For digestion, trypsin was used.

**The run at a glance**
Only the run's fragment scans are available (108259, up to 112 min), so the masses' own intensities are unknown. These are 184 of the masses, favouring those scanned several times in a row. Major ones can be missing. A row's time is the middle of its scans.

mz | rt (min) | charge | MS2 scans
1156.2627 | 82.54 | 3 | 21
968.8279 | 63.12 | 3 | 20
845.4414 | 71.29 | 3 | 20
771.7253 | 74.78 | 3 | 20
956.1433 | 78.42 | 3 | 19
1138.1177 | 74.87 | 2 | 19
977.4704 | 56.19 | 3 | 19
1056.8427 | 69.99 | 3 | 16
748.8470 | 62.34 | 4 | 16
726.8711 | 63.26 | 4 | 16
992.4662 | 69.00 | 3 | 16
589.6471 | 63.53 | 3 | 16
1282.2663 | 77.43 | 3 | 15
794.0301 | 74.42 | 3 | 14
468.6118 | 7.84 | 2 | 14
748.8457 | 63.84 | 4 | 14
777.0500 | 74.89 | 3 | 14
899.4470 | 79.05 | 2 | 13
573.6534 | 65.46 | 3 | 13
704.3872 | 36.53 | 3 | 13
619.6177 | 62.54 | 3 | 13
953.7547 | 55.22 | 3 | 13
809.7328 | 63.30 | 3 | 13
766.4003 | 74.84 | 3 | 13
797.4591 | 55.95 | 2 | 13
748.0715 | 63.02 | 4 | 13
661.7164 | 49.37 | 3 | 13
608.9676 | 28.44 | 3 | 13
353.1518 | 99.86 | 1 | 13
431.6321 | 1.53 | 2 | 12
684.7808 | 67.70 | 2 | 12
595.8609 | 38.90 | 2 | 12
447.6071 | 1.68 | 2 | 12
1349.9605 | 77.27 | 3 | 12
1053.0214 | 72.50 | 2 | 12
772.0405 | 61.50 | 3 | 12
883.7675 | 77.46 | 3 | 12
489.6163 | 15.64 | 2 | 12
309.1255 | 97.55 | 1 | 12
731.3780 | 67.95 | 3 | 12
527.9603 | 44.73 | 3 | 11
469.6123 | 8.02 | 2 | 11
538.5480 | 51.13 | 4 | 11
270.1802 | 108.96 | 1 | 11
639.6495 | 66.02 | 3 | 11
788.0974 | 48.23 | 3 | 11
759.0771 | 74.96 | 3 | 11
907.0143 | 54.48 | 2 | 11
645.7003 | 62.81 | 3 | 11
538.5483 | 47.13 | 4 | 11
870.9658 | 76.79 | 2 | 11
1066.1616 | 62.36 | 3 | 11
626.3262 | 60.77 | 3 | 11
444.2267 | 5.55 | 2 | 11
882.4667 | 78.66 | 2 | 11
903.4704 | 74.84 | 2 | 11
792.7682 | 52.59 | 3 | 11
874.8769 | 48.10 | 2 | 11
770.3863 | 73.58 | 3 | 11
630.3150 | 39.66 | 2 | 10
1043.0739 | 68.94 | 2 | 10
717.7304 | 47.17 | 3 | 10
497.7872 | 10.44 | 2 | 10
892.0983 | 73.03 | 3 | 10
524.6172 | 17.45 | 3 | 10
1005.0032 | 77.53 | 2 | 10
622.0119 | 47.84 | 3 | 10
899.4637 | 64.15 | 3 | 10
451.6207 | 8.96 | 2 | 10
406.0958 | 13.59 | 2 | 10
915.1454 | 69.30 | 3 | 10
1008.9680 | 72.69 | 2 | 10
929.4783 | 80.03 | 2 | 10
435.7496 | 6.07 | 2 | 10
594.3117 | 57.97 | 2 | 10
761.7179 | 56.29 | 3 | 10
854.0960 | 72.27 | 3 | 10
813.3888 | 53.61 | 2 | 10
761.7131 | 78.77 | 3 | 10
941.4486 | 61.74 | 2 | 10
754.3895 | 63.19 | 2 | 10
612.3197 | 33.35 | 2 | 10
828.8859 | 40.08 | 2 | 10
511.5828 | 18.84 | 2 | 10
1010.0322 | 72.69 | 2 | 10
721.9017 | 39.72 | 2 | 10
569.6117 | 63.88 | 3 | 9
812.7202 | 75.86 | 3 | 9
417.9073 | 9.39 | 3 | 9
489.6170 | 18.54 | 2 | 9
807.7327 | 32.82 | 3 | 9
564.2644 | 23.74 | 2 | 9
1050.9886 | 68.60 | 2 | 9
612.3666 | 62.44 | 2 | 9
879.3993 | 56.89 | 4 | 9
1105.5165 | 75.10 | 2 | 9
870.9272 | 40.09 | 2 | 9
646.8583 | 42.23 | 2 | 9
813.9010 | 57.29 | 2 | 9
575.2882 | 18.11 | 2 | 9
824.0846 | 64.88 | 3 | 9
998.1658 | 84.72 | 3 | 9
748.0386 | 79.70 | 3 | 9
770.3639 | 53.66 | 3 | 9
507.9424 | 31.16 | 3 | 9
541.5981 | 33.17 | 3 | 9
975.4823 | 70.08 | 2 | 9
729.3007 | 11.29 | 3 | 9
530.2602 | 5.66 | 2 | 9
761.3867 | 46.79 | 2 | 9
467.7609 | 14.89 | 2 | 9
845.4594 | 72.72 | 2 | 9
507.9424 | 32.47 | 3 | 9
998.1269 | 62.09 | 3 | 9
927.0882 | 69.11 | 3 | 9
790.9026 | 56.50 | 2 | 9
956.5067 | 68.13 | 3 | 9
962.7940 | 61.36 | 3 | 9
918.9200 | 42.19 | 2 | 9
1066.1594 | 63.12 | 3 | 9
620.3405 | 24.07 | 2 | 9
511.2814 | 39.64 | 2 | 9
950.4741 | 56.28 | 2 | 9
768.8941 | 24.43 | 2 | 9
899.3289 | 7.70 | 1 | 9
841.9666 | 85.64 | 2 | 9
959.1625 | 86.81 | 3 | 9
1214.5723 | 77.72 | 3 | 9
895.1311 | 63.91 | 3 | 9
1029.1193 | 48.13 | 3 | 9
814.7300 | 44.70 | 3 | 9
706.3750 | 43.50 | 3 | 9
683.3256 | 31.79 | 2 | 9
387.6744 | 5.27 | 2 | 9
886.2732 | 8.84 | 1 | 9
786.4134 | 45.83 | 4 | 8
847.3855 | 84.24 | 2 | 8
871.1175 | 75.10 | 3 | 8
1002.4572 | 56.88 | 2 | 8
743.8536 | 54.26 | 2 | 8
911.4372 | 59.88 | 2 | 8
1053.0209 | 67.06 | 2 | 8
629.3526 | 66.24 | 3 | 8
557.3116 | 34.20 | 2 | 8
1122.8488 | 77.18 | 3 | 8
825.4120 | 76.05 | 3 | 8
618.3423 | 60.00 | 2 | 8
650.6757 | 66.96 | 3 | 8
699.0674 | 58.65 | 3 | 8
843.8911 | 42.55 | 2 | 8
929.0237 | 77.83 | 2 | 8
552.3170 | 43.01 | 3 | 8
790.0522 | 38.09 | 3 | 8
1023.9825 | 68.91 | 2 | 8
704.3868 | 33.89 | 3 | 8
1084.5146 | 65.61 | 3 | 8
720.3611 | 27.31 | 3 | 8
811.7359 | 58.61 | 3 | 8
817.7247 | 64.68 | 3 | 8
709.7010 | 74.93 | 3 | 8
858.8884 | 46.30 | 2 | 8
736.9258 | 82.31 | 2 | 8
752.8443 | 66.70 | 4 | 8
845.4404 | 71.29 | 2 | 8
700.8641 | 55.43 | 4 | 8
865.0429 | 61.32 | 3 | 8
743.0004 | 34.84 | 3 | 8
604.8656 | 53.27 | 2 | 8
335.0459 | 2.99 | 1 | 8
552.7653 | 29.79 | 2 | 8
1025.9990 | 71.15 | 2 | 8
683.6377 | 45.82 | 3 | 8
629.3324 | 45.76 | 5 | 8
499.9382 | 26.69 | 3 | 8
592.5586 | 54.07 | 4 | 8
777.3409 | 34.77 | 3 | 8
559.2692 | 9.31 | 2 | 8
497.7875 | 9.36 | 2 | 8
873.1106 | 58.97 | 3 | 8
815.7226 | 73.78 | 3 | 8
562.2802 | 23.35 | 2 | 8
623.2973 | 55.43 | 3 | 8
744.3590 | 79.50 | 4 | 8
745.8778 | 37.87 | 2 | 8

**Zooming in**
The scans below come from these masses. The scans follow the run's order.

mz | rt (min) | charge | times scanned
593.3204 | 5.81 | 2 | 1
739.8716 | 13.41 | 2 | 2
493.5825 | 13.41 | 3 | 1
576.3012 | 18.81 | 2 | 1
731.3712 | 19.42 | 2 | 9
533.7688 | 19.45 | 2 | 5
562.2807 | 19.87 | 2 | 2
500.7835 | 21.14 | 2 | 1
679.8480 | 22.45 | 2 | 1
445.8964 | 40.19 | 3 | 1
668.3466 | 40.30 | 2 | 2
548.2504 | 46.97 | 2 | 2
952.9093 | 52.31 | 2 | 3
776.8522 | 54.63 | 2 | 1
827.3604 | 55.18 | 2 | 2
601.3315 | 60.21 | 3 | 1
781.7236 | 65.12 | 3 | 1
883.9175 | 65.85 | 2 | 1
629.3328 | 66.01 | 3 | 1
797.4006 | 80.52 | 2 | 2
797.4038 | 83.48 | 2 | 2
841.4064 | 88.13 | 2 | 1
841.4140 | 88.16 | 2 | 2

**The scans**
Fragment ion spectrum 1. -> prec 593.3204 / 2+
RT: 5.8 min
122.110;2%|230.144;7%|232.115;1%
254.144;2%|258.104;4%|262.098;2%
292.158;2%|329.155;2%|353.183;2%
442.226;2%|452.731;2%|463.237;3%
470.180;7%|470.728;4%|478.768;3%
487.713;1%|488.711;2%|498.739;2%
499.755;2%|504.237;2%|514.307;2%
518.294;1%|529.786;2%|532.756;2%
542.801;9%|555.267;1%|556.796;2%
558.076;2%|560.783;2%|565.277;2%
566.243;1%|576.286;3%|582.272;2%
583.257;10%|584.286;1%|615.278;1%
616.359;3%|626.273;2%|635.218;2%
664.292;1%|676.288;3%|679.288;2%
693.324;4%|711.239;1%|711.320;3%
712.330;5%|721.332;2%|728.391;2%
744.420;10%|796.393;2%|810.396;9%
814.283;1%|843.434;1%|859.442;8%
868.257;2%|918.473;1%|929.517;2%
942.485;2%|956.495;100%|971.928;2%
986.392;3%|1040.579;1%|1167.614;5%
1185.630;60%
Peak identities: 956.495 y(8), 1185.630 parent, 744.420 y(6), 542.801 y(9)^2+, 859.442 y(7), 230.144 b(2), 711.320 int(PDQELQ), 616.359 y(5), 442.226 b(4)
Call: TKPDQELQVK, 65%

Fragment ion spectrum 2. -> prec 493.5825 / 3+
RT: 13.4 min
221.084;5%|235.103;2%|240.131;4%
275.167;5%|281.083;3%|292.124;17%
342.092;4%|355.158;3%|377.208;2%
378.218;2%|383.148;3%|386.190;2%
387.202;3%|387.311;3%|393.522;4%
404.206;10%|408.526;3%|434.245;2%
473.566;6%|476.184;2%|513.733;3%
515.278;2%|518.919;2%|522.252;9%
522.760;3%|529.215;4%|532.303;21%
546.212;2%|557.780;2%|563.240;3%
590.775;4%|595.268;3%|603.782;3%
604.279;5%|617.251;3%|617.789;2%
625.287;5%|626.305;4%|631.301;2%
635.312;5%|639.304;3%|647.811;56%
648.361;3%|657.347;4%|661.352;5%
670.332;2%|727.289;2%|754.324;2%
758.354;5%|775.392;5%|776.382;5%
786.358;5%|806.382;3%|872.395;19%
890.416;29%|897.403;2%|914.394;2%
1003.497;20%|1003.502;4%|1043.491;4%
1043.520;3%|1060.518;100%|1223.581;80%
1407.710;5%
Peak identities: 1060.518 y(9), 1223.581 y(10), 647.811 y(11)^2+, 890.416 y(7), 532.303 y(4), 872.395 y(7)-H2O, 292.124 int(AYG), 404.206 y(3), 522.252 y(9)-NH3^2+, 661.352 y(5), 775.392 y(6), 758.354 y(6)-NH3, 275.167 y(2), 1407.710 y(12), 1043.491 y(9)-NH3, 1003.502 y(8), 603.782 y(10)-NH3^2+, 639.304 y(11)-NH3^2+, 515.278 y(4)-NH3
Call: ALAYGLDNEKEQK, 99%

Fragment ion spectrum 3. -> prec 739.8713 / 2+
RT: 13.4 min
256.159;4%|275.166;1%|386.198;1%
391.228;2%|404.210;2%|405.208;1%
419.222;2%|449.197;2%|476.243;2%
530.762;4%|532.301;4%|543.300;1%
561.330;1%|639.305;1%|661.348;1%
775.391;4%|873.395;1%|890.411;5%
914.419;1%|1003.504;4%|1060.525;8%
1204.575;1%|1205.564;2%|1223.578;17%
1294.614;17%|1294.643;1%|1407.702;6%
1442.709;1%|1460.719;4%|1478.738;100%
The same neutral mass as scan 2, in a different charge state and at about the same time. The peaks in common include scan 2's y(4), y(5), y(6), y(7), y(8), y(9), y(10) and y(12).
Peak identities: 1478.738 parent, 1223.578 y(10), 1294.614 y(11), 1060.525 y(9), 1407.702 y(12), 890.411 y(7), 256.159 b(3), 775.391 y(6), 532.301 y(4), 1003.504 y(8), 530.762 y(9)^2+, 391.228 a(4), 476.243 b(5), 1205.564 y(10)-H2O, 419.222 b(4), 404.210 y(3), 449.197 int(YGLD), 386.198 y(3)-H2O, 873.395 y(7)-NH3, 661.348 y(5), 1204.575 b(11), 639.305 y(11)-NH3^2+, 275.166 y(2), 405.208 int(LAYG)
Call: ALAYGLDNEKEQK, 99%

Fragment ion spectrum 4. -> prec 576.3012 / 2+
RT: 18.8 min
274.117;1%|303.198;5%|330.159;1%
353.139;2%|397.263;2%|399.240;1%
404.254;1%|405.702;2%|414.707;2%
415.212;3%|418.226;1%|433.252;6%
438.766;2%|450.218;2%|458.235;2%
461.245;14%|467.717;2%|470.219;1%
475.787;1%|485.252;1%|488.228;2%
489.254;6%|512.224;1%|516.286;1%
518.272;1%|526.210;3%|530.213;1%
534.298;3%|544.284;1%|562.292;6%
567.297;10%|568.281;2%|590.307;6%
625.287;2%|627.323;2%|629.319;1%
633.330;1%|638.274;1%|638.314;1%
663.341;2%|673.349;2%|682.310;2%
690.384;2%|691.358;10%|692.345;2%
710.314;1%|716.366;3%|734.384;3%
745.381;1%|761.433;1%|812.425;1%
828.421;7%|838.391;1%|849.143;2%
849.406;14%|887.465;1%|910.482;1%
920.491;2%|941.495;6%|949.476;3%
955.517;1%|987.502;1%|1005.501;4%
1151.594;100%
Peak identities: 1151.594 parent, 849.406 b(8), 461.245 b(4), 567.297 parent-H2O^2+, 691.358 y(7), 828.421 y(8), 590.307 y(6), 489.254 y(5), 433.252 a(4), 562.292 b(5), 941.495 y(9), 303.198 y(3), 1005.501 b(10), 734.384 b(7), 534.298 a(5), 716.366 b(7)-H2O, 663.341 b(6), 673.349 y(7)-H2O, 414.707 y(8)^2+, 405.702 y(8)-H2O^2+, 418.226 y(4), 987.502 b(10)-H2O, 544.284 b(5)-H2O
Call: (-17.03)-QVIHTTADVGK, 99%

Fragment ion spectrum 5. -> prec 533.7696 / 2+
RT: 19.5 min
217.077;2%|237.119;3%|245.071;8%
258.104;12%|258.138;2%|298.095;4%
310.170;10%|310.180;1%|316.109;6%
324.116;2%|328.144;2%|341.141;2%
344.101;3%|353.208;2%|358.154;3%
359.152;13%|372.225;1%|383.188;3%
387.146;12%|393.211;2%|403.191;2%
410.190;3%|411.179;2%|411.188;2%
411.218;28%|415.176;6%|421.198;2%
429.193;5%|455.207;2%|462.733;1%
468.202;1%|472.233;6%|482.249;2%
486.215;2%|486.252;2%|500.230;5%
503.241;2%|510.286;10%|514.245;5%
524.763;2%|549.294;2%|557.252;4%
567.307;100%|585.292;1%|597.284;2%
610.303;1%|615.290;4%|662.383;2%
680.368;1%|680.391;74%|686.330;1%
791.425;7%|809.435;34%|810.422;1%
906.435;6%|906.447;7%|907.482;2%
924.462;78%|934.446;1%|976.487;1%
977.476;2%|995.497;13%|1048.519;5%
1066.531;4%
Peak identities: 567.307 y(5), 924.462 y(8), 680.391 y(6), 809.435 y(7), 411.218 y(3), 359.152 a(4), 995.497 y(9), 258.104 b(3), 387.146 b(4), 510.286 y(4), 310.170 y(2), 906.447 y(8)-H2O, 791.425 y(7)-H2O, 316.109 int(ADE), 415.176 int(DELG), 472.233 a(5), 500.230 b(5), 429.193 int(ADEL), 1066.531 parent, 557.252 b(6), 549.294 y(5)-H2O, 977.476 y(9)-H2O, 524.763 parent-H2O^2+, 662.383 y(6)-H2O, 393.211 y(3)-H2O, 462.733 y(8)^2+
Call: AADELGVTYK, 99%

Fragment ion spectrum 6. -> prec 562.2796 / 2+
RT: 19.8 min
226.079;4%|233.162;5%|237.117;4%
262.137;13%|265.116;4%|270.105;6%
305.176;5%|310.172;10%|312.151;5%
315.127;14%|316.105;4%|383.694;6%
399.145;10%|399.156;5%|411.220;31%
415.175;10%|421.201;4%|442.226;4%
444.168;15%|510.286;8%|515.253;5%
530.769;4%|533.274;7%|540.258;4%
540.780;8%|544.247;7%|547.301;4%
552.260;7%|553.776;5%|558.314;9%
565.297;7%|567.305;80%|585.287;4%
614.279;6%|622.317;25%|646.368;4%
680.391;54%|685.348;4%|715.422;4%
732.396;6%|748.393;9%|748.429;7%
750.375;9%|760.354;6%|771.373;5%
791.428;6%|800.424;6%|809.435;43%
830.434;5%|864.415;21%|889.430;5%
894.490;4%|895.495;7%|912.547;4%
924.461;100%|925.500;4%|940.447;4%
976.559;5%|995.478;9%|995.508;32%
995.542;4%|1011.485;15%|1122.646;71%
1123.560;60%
Against scan 5, this peptide measures about 57.02 Da heavier. Recurring here: scan 5's y(2), y(3), y(4), y(5), y(6), y(7), y(8) and y(9). Shifted by that mass: that scan's b(3) to 315.127, b(4) to 444.168, b(6) to 614.279.
Peak identities: 924.461 y(8), 567.305 y(5), 680.391 y(6), 809.435 y(7), 995.508 y(9), 411.220 y(3), 444.168 b(4), 315.127 b(3), 310.172 y(2), 415.175 int(DELG), 510.286 y(4), 791.428 y(7)-H2O, 614.279 b(6), 553.776 parent-NH3^2+, 421.201 int(GVTY), 265.116 int(TY)
Call: (+57.02)-AADELGVTYK, 90%

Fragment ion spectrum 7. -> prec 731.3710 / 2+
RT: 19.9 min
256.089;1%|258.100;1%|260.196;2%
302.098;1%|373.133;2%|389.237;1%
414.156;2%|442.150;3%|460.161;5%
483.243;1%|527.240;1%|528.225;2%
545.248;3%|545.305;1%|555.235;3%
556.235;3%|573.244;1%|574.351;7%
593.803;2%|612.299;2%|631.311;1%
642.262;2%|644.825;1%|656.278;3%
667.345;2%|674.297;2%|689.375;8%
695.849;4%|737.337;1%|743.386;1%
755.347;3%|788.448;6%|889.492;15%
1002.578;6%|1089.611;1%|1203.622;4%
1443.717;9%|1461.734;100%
Peak identities: 1461.734 parent, 889.492 y(8), 689.375 y(6), 574.351 y(5), 788.448 y(7), 1002.578 y(9), 460.161 b(5), 695.849 y(13)^2+, 755.347 b(8)-H2O, 555.235 b(6)-H2O, 545.248 a(6), 442.150 b(5)-H2O, 656.278 b(7)-H2O, 674.297 b(7), 593.803 y(11)-H2O^2+, 667.345 y(12)^2+, 260.196 y(2), 373.133 b(4), 545.305 y(10)^2+, 389.237 y(3), 573.244 b(6), 1089.611 y(10), 302.098 int(GED)
Call: AGEDSITVDGKEIK, 99%

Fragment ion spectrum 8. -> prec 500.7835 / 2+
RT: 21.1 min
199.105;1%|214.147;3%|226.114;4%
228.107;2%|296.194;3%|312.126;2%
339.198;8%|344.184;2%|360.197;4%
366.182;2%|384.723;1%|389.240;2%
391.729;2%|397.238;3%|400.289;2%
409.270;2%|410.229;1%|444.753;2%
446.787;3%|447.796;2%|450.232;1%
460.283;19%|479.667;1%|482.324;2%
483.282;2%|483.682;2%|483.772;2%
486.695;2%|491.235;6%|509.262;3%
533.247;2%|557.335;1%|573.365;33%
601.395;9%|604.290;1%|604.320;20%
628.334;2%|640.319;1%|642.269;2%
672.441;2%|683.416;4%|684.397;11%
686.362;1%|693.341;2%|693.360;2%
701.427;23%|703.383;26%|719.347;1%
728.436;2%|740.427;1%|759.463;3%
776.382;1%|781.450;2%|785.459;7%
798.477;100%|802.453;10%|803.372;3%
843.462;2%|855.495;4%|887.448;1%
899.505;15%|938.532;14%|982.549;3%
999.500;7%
Peak identities: 703.383 y(6), 604.320 y(5), 899.505 y(8), 802.453 y(7), 491.235 y(4), 360.197 y(3), 397.238 b(4), 296.194 int(PVV), 686.362 y(6)-NH3, 199.105 b(2)
Call: TPVVIMQGR, 99%

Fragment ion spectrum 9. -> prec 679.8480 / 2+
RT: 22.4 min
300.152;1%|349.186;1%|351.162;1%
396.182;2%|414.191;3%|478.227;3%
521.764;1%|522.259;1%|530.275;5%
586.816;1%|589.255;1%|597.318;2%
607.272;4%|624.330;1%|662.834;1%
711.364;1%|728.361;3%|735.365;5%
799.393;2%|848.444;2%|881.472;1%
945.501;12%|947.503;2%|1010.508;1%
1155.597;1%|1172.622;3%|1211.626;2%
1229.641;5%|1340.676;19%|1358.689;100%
Peak identities: 1358.689 parent, 945.501 y(8), 530.275 y(9)^2+, 1229.641 y(11), 735.365 y(6), 607.272 y(5), 414.191 b(4), 478.227 y(4), 728.361 int(PIKEEM), 1172.622 y(10), 597.318 int(PIKEE), 396.182 b(4)-H2O, 848.444 y(7), 1211.626 y(11)-H2O, 1010.508 b(9), 300.152 b(3), 1155.597 y(10)-NH3, 349.186 y(3), 521.764 y(9)-NH3^2+, 589.255 y(5)-H2O, 624.330 b(6), 586.816 y(10)^2+, 881.472 b(8)
Call: EGLNPIKEEMAK, 99%

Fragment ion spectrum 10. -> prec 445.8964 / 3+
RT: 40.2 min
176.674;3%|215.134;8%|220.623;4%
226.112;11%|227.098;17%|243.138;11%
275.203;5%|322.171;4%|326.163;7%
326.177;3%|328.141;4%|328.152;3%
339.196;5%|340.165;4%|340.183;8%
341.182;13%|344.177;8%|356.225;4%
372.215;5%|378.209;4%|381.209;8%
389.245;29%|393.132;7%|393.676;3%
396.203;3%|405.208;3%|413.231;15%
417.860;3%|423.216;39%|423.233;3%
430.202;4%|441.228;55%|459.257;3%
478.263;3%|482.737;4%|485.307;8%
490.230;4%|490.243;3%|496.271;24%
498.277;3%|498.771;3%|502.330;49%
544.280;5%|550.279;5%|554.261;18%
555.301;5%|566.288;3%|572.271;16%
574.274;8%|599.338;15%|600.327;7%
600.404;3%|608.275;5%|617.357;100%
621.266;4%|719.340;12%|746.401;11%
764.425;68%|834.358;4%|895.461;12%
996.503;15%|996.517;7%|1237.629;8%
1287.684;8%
Peak identities: 617.357 y(5), 764.425 y(6), 441.228 b(4), 502.330 y(4), 423.216 b(4)-H2O, 389.245 y(3), 554.261 b(5)-H2O, 227.098 b(2), 572.271 b(5), 599.338 y(5)-H2O, 719.340 b(6), 895.461 y(7), 746.401 y(6)-H2O, 485.307 y(4)-NH3, 340.183 b(3), 344.177 int(EIT), 996.517 y(8), 600.327 y(5)-NH3, 275.203 y(2), 372.215 y(3)-NH3, 555.301 y(9)^2+, 322.171 b(3)-H2O, 834.358 b(7), 356.225 int(LNK), 498.771 y(8)^2+, 490.243 y(8)-NH3^2+
Call: PEITMFDLNKK, 90%

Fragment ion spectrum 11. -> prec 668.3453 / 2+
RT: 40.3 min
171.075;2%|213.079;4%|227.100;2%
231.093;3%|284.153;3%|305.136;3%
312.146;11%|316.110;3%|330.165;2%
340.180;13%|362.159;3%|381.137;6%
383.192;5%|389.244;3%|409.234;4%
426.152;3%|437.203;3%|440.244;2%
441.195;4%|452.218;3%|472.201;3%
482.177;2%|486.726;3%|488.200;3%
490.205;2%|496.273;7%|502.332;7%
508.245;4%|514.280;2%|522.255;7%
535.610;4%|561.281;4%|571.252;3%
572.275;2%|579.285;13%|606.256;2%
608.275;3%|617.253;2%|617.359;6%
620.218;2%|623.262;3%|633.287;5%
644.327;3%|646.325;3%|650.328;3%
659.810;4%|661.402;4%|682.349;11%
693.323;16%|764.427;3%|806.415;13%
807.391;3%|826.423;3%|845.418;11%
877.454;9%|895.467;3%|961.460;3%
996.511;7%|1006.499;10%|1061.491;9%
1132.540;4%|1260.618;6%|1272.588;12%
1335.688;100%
Same neutral mass as scan 10, at another charge and at about the same time. Shared peaks include scan 10's b(2), b(5), y(3), y(4), y(5), y(6), y(7) and y(8).
Peak identities: 1335.688 parent, 877.454 y(7)-H2O, 1061.491 b(9), 996.511 y(8), 502.332 y(4), 617.359 y(5), 895.467 y(7), 389.244 y(3), 764.427 y(6), 572.275 b(5), 227.100 b(2)
Call: PEITMFDLNKK, 99%

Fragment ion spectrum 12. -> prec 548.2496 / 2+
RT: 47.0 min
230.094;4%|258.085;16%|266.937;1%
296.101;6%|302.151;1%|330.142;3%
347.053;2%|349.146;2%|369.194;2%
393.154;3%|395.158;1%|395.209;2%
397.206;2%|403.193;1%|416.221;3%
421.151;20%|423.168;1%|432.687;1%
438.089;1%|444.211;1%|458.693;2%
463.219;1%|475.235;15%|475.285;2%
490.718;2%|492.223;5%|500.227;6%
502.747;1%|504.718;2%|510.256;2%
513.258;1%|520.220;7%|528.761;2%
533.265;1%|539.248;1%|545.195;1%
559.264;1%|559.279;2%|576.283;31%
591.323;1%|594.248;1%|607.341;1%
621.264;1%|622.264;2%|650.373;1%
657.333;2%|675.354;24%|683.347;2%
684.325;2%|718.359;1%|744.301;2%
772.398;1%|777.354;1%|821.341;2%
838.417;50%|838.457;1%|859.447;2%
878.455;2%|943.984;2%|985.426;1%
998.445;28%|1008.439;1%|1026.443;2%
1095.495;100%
Peak identities: 1095.495 parent, 838.417 y(7), 576.283 y(5), 998.445 y(8), 675.354 y(6), 421.151 b(3), 475.235 y(4), 520.220 b(4), 492.223 a(4), 230.094 a(2), 393.154 a(3), 490.718 y(8)-H2O^2+, 621.264 b(5), 559.264 y(5)-NH3, 423.168 int(C(+57.02)YV), 539.248 parent-H2O^2+
Call: PC(+57.02)YVTGWGR, 99%

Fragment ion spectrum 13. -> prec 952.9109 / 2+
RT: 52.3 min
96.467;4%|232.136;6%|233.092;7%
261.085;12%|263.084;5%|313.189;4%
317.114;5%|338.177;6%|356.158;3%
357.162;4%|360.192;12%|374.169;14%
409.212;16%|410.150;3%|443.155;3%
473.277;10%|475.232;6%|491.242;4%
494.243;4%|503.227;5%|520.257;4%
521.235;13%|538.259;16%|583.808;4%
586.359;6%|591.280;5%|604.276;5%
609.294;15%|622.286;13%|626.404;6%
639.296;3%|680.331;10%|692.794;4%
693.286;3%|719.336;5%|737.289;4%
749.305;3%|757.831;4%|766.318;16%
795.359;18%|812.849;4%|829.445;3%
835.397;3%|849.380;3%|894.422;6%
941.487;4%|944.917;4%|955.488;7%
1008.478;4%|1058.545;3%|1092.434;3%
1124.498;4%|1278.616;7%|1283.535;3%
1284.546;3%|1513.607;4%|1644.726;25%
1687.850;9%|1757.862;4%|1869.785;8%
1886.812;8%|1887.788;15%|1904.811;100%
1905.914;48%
Peak identities: 1904.811 parent, 1644.726 y(14), 795.359 y(7), 766.318 y(13)^2+, 538.259 y(4), 409.212 y(3), 609.294 y(5), 374.169 b(3), 521.235 b(4), 622.286 b(5), 261.085 b(2), 680.331 y(6), 233.092 a(2), 894.422 y(8), 338.177 y(2), 503.227 b(4)-H2O, 604.276 b(5)-H2O, 591.280 y(5)-H2O, 692.794 y(12)^2+, 1008.478 y(9), 1513.607 y(13)-H2O, 520.257 y(4)-H2O, 1284.546 y(11) iso1, 356.158 b(3)-H2O, 1092.434 b(9)-H2O, 1283.535 y(11)
Call: EMIFTC(+57.02)DNVDAAEAYR, 99%

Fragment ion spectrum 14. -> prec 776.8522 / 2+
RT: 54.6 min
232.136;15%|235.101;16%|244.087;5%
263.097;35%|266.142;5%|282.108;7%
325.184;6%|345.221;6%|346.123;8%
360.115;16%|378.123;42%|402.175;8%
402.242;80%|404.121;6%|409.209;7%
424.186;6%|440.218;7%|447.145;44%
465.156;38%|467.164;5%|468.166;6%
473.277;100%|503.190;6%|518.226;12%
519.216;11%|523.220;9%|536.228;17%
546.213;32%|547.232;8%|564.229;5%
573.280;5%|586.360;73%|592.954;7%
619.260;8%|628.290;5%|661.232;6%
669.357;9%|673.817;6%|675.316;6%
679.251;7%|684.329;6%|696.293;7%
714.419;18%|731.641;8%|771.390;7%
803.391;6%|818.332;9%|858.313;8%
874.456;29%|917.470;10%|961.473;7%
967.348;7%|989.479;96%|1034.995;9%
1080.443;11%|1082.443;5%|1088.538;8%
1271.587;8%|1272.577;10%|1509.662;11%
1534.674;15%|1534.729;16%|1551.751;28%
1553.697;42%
Peak identities: 473.277 y(5), 989.479 y(9), 402.242 y(4), 586.360 y(6), 447.145 b(4)-H2O, 378.123 b(3), 465.156 b(4), 263.097 b(2), 546.213 b(5)-H2O, 874.456 y(8), 714.419 y(7), 536.228 a(5), 235.101 a(2), 360.115 b(3)-H2O, 232.136 y(2), 1080.443 b(9), 1272.577 y(12)-H2O, 402.175 int(C(+57.02)QI), 1088.538 y(10), 679.251 b(6), 967.348 b(8), 345.221 y(3), 404.121 int(DC(+57.02)Q), 503.190 int(VDC(+57.02)Q), 661.232 b(6)-H2O, 564.229 b(5)
Call: DFDSVDC(+57.02)QIAGLGR, 99%

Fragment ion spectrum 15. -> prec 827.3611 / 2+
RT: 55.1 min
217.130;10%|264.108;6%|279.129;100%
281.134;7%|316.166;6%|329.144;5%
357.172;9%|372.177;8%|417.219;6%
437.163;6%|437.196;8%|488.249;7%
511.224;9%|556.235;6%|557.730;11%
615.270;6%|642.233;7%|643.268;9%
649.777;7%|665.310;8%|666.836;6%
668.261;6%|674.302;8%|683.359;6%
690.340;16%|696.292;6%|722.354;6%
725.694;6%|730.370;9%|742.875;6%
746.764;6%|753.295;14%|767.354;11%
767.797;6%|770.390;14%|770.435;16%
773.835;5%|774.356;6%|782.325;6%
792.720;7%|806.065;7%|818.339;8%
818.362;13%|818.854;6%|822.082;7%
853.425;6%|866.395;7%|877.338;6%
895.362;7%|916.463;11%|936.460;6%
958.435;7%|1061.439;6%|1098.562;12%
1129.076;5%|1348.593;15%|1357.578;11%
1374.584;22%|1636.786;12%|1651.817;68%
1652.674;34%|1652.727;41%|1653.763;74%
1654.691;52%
Peak identities: 279.129 y(2), 690.340 b(6), 818.362 parent-H2O^2+, 1357.578 b(12)-H2O, 437.196 y(4), 958.435 b(8), 316.166 b(3), 696.292 y(6), 818.854 parent-NH3^2+, 417.219 b(4)
Call: MLATC(+57.02)IHMMQGTPY, 45%

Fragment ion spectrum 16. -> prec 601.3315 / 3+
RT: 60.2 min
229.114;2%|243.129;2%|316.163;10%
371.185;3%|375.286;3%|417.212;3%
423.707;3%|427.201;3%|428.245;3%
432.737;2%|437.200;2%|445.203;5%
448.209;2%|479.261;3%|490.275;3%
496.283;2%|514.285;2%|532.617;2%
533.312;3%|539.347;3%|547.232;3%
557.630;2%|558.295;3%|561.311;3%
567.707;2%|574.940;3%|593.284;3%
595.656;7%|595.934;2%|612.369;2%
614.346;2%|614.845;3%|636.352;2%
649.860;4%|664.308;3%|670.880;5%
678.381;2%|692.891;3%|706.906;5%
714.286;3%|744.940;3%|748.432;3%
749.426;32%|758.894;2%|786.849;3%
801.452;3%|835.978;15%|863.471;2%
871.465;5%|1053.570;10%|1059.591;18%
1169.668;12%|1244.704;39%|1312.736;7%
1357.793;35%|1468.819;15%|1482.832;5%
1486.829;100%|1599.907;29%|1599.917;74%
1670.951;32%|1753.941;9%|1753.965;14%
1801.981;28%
Peak identities: 1486.829 y(14), 1599.917 y(15), 1244.704 y(12), 1357.793 y(13), 1670.951 y(16), 749.426 y(7), 1801.981 parent, 1059.591 y(10), 835.978 y(16)^2+, 1468.819 y(14)-H2O, 1053.570 b(10), 316.163 b(3), 595.656 parent-NH3^3+, 445.203 b(4), 670.880 y(13)-NH3^2+, 428.245 int(ELGK), 558.295 b(5), 417.212 a(4), 427.201 b(4)-H2O, 561.311 int(PNLHV), 614.845 y(12)-NH3^2+ iso1, 614.346 y(12)-NH3^2+, 496.283 y(14)^3+, 863.471 y(8)
Call: MAIELGKPVNPNLHVGI, 99%

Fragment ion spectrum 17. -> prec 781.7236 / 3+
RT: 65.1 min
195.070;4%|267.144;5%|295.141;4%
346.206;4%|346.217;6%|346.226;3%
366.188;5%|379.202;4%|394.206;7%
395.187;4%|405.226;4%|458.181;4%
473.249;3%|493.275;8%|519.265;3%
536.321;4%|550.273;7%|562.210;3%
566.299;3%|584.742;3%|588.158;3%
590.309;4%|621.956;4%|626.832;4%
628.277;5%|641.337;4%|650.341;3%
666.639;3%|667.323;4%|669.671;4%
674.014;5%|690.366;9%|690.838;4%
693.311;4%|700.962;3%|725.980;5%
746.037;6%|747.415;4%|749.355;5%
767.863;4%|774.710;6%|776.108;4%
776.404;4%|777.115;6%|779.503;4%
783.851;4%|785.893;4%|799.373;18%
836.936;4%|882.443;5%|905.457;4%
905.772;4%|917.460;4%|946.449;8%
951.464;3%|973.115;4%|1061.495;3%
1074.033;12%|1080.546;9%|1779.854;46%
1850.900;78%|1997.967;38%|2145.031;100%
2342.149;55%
Peak identities: nothing assigned
Call: no reliable match

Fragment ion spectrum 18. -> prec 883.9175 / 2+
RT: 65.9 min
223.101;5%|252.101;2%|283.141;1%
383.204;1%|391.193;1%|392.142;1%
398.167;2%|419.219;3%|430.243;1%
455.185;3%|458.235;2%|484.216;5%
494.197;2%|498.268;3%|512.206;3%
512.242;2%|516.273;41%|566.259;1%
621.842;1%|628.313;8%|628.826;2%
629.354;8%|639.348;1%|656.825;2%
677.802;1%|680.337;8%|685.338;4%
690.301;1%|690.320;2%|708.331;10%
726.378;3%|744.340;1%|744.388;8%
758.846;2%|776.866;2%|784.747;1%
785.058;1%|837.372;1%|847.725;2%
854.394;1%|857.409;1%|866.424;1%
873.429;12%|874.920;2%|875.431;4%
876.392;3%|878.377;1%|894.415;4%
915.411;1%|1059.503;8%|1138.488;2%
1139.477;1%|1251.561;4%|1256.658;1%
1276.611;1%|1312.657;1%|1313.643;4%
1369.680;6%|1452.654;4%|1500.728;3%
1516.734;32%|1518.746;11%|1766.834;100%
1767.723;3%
Peak identities: 1766.834 parent, 516.273 y(5), 1516.734 y(14), 873.429 y(8), 708.331 b(7), 1059.503 y(9), 629.354 y(6), 628.313 y(11)^2+, 744.388 y(7), 680.337 a(7), 1369.680 y(13), 484.216 a(5), 685.338 y(13)^2+, 894.415 b(8), 1251.561 b(11), 455.185 b(4), 726.378 y(7)-H2O, 419.219 y(4), 876.392 b(8)-H2O, 498.268 y(5)-H2O, 512.206 b(5), 874.920 parent-H2O^2+, 398.167 b(3), 494.197 b(5)-H2O, 1138.488 b(10), 656.825 y(12)^2+, 690.320 b(7)-H2O, 383.204 int(PVW), 1312.657 y(12)
Call: SYFGGPVWEDLPGTNK, 99%

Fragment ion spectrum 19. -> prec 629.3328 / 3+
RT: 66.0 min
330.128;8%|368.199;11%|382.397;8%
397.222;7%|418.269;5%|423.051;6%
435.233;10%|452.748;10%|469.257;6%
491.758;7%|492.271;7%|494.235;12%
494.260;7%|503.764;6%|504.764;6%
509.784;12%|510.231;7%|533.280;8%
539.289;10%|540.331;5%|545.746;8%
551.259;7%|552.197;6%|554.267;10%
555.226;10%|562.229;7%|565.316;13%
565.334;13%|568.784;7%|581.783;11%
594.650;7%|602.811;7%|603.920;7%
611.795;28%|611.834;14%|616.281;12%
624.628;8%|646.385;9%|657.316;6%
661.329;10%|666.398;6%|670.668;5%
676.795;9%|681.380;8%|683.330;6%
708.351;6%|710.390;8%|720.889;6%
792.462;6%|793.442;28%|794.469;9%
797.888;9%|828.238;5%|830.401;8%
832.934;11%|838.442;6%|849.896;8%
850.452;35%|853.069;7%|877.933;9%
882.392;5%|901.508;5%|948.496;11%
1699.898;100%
Peak identities: 1699.898 y(16), 850.452 y(16)^2+, 611.795 b(12)^2+, 793.442 y(7), 565.334 y(5), 452.748 y(8)-NH3^2+, 661.329 b(13)^2+, 646.385 y(6)-H2O, 602.811 b(12)-H2O^2+, 397.222 y(7)^2+, 418.269 y(4)
Call: SVATAHLDGLQEVFGLTK, 50%

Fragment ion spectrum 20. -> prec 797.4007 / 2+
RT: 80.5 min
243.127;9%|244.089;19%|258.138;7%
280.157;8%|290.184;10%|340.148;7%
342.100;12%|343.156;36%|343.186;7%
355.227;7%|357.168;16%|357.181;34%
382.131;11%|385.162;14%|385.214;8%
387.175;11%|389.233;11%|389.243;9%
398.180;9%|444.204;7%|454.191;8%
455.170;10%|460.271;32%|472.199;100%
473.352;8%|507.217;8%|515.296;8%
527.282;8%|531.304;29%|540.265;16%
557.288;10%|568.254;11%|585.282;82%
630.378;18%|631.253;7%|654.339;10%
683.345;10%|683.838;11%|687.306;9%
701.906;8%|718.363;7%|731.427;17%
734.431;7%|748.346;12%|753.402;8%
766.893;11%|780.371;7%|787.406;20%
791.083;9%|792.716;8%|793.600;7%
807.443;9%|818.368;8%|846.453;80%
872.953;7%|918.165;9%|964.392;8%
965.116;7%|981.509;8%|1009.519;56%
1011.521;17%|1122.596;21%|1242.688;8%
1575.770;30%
Peak identities: 472.199 b(4), 585.282 b(5), 846.453 y(8), 1009.519 y(9), 343.156 b(3), 460.271 y(4), 531.304 y(5), 1122.596 y(10), 244.089 int(NE), 630.378 y(6), 731.427 y(7), 748.346 b(6), 568.254 b(5)-NH3, 455.170 b(4)-NH3, 557.288 a(5), 683.345 y(12)^2+, 389.243 y(3), 454.191 b(4)-H2O, 444.204 a(4)
Call: DINELYDTVAALEK, 50% or DLNELYDTVAALEK, 50%

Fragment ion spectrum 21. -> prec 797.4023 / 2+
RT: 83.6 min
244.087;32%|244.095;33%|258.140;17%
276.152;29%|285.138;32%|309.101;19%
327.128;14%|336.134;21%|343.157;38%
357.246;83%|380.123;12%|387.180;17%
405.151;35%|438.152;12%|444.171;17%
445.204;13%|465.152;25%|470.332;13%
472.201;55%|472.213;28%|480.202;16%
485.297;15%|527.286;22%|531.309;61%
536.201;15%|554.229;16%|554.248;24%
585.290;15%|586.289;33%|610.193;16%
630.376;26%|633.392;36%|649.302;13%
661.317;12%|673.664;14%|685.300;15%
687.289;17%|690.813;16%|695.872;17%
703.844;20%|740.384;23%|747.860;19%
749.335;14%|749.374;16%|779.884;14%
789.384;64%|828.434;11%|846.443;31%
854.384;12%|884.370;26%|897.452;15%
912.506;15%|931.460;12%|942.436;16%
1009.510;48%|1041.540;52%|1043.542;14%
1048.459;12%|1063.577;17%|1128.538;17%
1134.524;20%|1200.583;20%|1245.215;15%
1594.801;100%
Peak identities: 531.309 y(5), 472.201 b(4), 1009.510 y(9), 343.157 b(3), 846.443 y(8), 276.152 y(2), 630.376 y(6), 1134.524 b(10), 258.140 y(2)-H2O, 585.290 b(5), 828.434 y(8)-H2O
Call: DINELYDTVAALEK, 50% or DLNELYDTVAALEK, 50%
Probably mixed in: GMFSMMNYYLPLK (2+), giving 336.134 b(3), 357.246 y(3), 470.332 y(4), 633.392 y(5), 1041.540 y(8)

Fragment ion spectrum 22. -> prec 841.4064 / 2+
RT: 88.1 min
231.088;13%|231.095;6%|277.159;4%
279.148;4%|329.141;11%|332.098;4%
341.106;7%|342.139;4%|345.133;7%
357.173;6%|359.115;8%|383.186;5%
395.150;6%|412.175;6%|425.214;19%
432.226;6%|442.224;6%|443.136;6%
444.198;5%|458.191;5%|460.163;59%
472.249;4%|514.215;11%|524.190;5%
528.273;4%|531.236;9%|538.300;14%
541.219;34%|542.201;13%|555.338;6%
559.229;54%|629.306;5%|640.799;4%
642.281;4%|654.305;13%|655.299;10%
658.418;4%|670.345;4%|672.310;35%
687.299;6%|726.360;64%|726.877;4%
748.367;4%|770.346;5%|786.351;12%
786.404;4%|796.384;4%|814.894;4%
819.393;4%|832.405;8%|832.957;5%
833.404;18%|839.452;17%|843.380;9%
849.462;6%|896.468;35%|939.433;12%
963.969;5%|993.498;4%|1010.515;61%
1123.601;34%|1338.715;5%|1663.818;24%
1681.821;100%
Peak identities: 1681.821 parent, 726.360 y(6), 1010.515 y(9), 460.163 b(4), 559.229 b(5), 896.468 y(8), 672.310 b(6), 541.219 b(5)-H2O, 1123.601 y(10), 425.214 y(3), 839.452 y(7), 538.300 y(4), 654.305 b(6)-H2O, 542.201 b(5)-NH3, 786.351 b(7), 939.433 b(9)-NH3, 329.141 int(NDV), 655.299 b(6)-NH3, 531.236 a(5), 843.380 b(8), 832.405 parent-H2O^2+, 359.115 int(END), 345.133 b(3), 341.106 int(END-H2O), 442.224 int(NDVL), 231.095 b(2), 443.136 b(4)-NH3, 993.498 y(9)-NH3
Call: TENDVLNGLGMLFMK, 99%

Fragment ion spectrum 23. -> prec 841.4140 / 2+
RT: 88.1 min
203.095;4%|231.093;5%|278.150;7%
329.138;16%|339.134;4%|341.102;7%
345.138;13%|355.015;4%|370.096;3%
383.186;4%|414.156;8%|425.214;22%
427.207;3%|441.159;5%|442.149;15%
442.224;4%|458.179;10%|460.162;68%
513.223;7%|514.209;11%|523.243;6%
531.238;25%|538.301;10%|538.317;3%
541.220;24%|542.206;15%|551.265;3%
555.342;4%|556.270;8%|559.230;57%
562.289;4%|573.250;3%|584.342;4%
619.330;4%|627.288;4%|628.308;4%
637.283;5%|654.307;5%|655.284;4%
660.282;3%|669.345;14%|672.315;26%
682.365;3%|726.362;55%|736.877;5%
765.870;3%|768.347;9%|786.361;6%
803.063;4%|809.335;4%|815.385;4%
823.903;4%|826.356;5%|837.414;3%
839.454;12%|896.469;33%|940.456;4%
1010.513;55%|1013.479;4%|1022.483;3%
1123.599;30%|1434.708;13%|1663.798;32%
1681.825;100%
Same precursor as scan 22 and at about the same time. Recurring here: scan 22's b(7), y(3), y(4), y(6), y(7), y(8), y(9) and y(10).
Peak identities: 1681.825 parent, 460.162 b(4), 559.230 b(5), 726.362 y(6), 1010.513 y(9), 896.469 y(8), 1123.599 y(10), 672.315 b(6), 531.238 a(5), 541.220 b(5)-H2O, 425.214 y(3), 542.206 b(5)-NH3, 442.149 b(4)-H2O, 669.345 y(5), 345.138 b(3), 1434.708 y(13)-NH3, 839.454 y(7), 538.301 y(4), 768.347 b(7)-H2O, 278.150 y(2), 786.361 b(7), 826.356 b(8)-NH3, 654.307 b(6)-H2O, 231.093 b(2), 562.289 y(10)^2+, 655.284 b(6)-NH3, 442.224 int(NDVL), 1013.479 b(10)
Call: TENDVLNGLGMLFMK, 99%

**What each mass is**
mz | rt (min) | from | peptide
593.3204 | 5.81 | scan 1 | TKPDQELQVK (uncertain)
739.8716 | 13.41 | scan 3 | ALAYGLDNEKEQK
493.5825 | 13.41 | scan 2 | ALAYGLDNEKEQK
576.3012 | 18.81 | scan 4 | (-17.03)-QVIHTTADVGK
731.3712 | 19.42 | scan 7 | AGEDSITVDGKEIK
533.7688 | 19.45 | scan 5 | AADELGVTYK
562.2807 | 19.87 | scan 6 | (+57.02)-AADELGVTYK
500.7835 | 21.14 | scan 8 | TPVVIMQGR
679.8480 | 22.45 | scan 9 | EGLNPIKEEMAK
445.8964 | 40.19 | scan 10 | PEITMFDLNKK
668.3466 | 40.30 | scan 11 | PEITMFDLNKK
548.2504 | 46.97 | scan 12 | PC(+57.02)YVTGWGR
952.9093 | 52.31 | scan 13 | EMIFTC(+57.02)DNVDAAEAYR
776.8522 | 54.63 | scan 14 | DFDSVDC(+57.02)QIAGLGR
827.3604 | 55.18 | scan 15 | MLATC(+57.02)IHMMQGTPY (only a guess)
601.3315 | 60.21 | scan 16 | MAIELGKPVNPNLHVGI
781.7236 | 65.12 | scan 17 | unlabelled
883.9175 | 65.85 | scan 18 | SYFGGPVWEDLPGTNK
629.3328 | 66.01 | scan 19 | SVATAHLDGLQEVFGLTK (uncertain)
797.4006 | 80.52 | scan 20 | DINELYDTVAALEK (I or L uncertain)
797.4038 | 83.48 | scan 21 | DINELYDTVAALEK (I or L uncertain)
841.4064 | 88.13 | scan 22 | TENDVLNGLGMLFMK
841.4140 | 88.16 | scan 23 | TENDVLNGLGMLFMK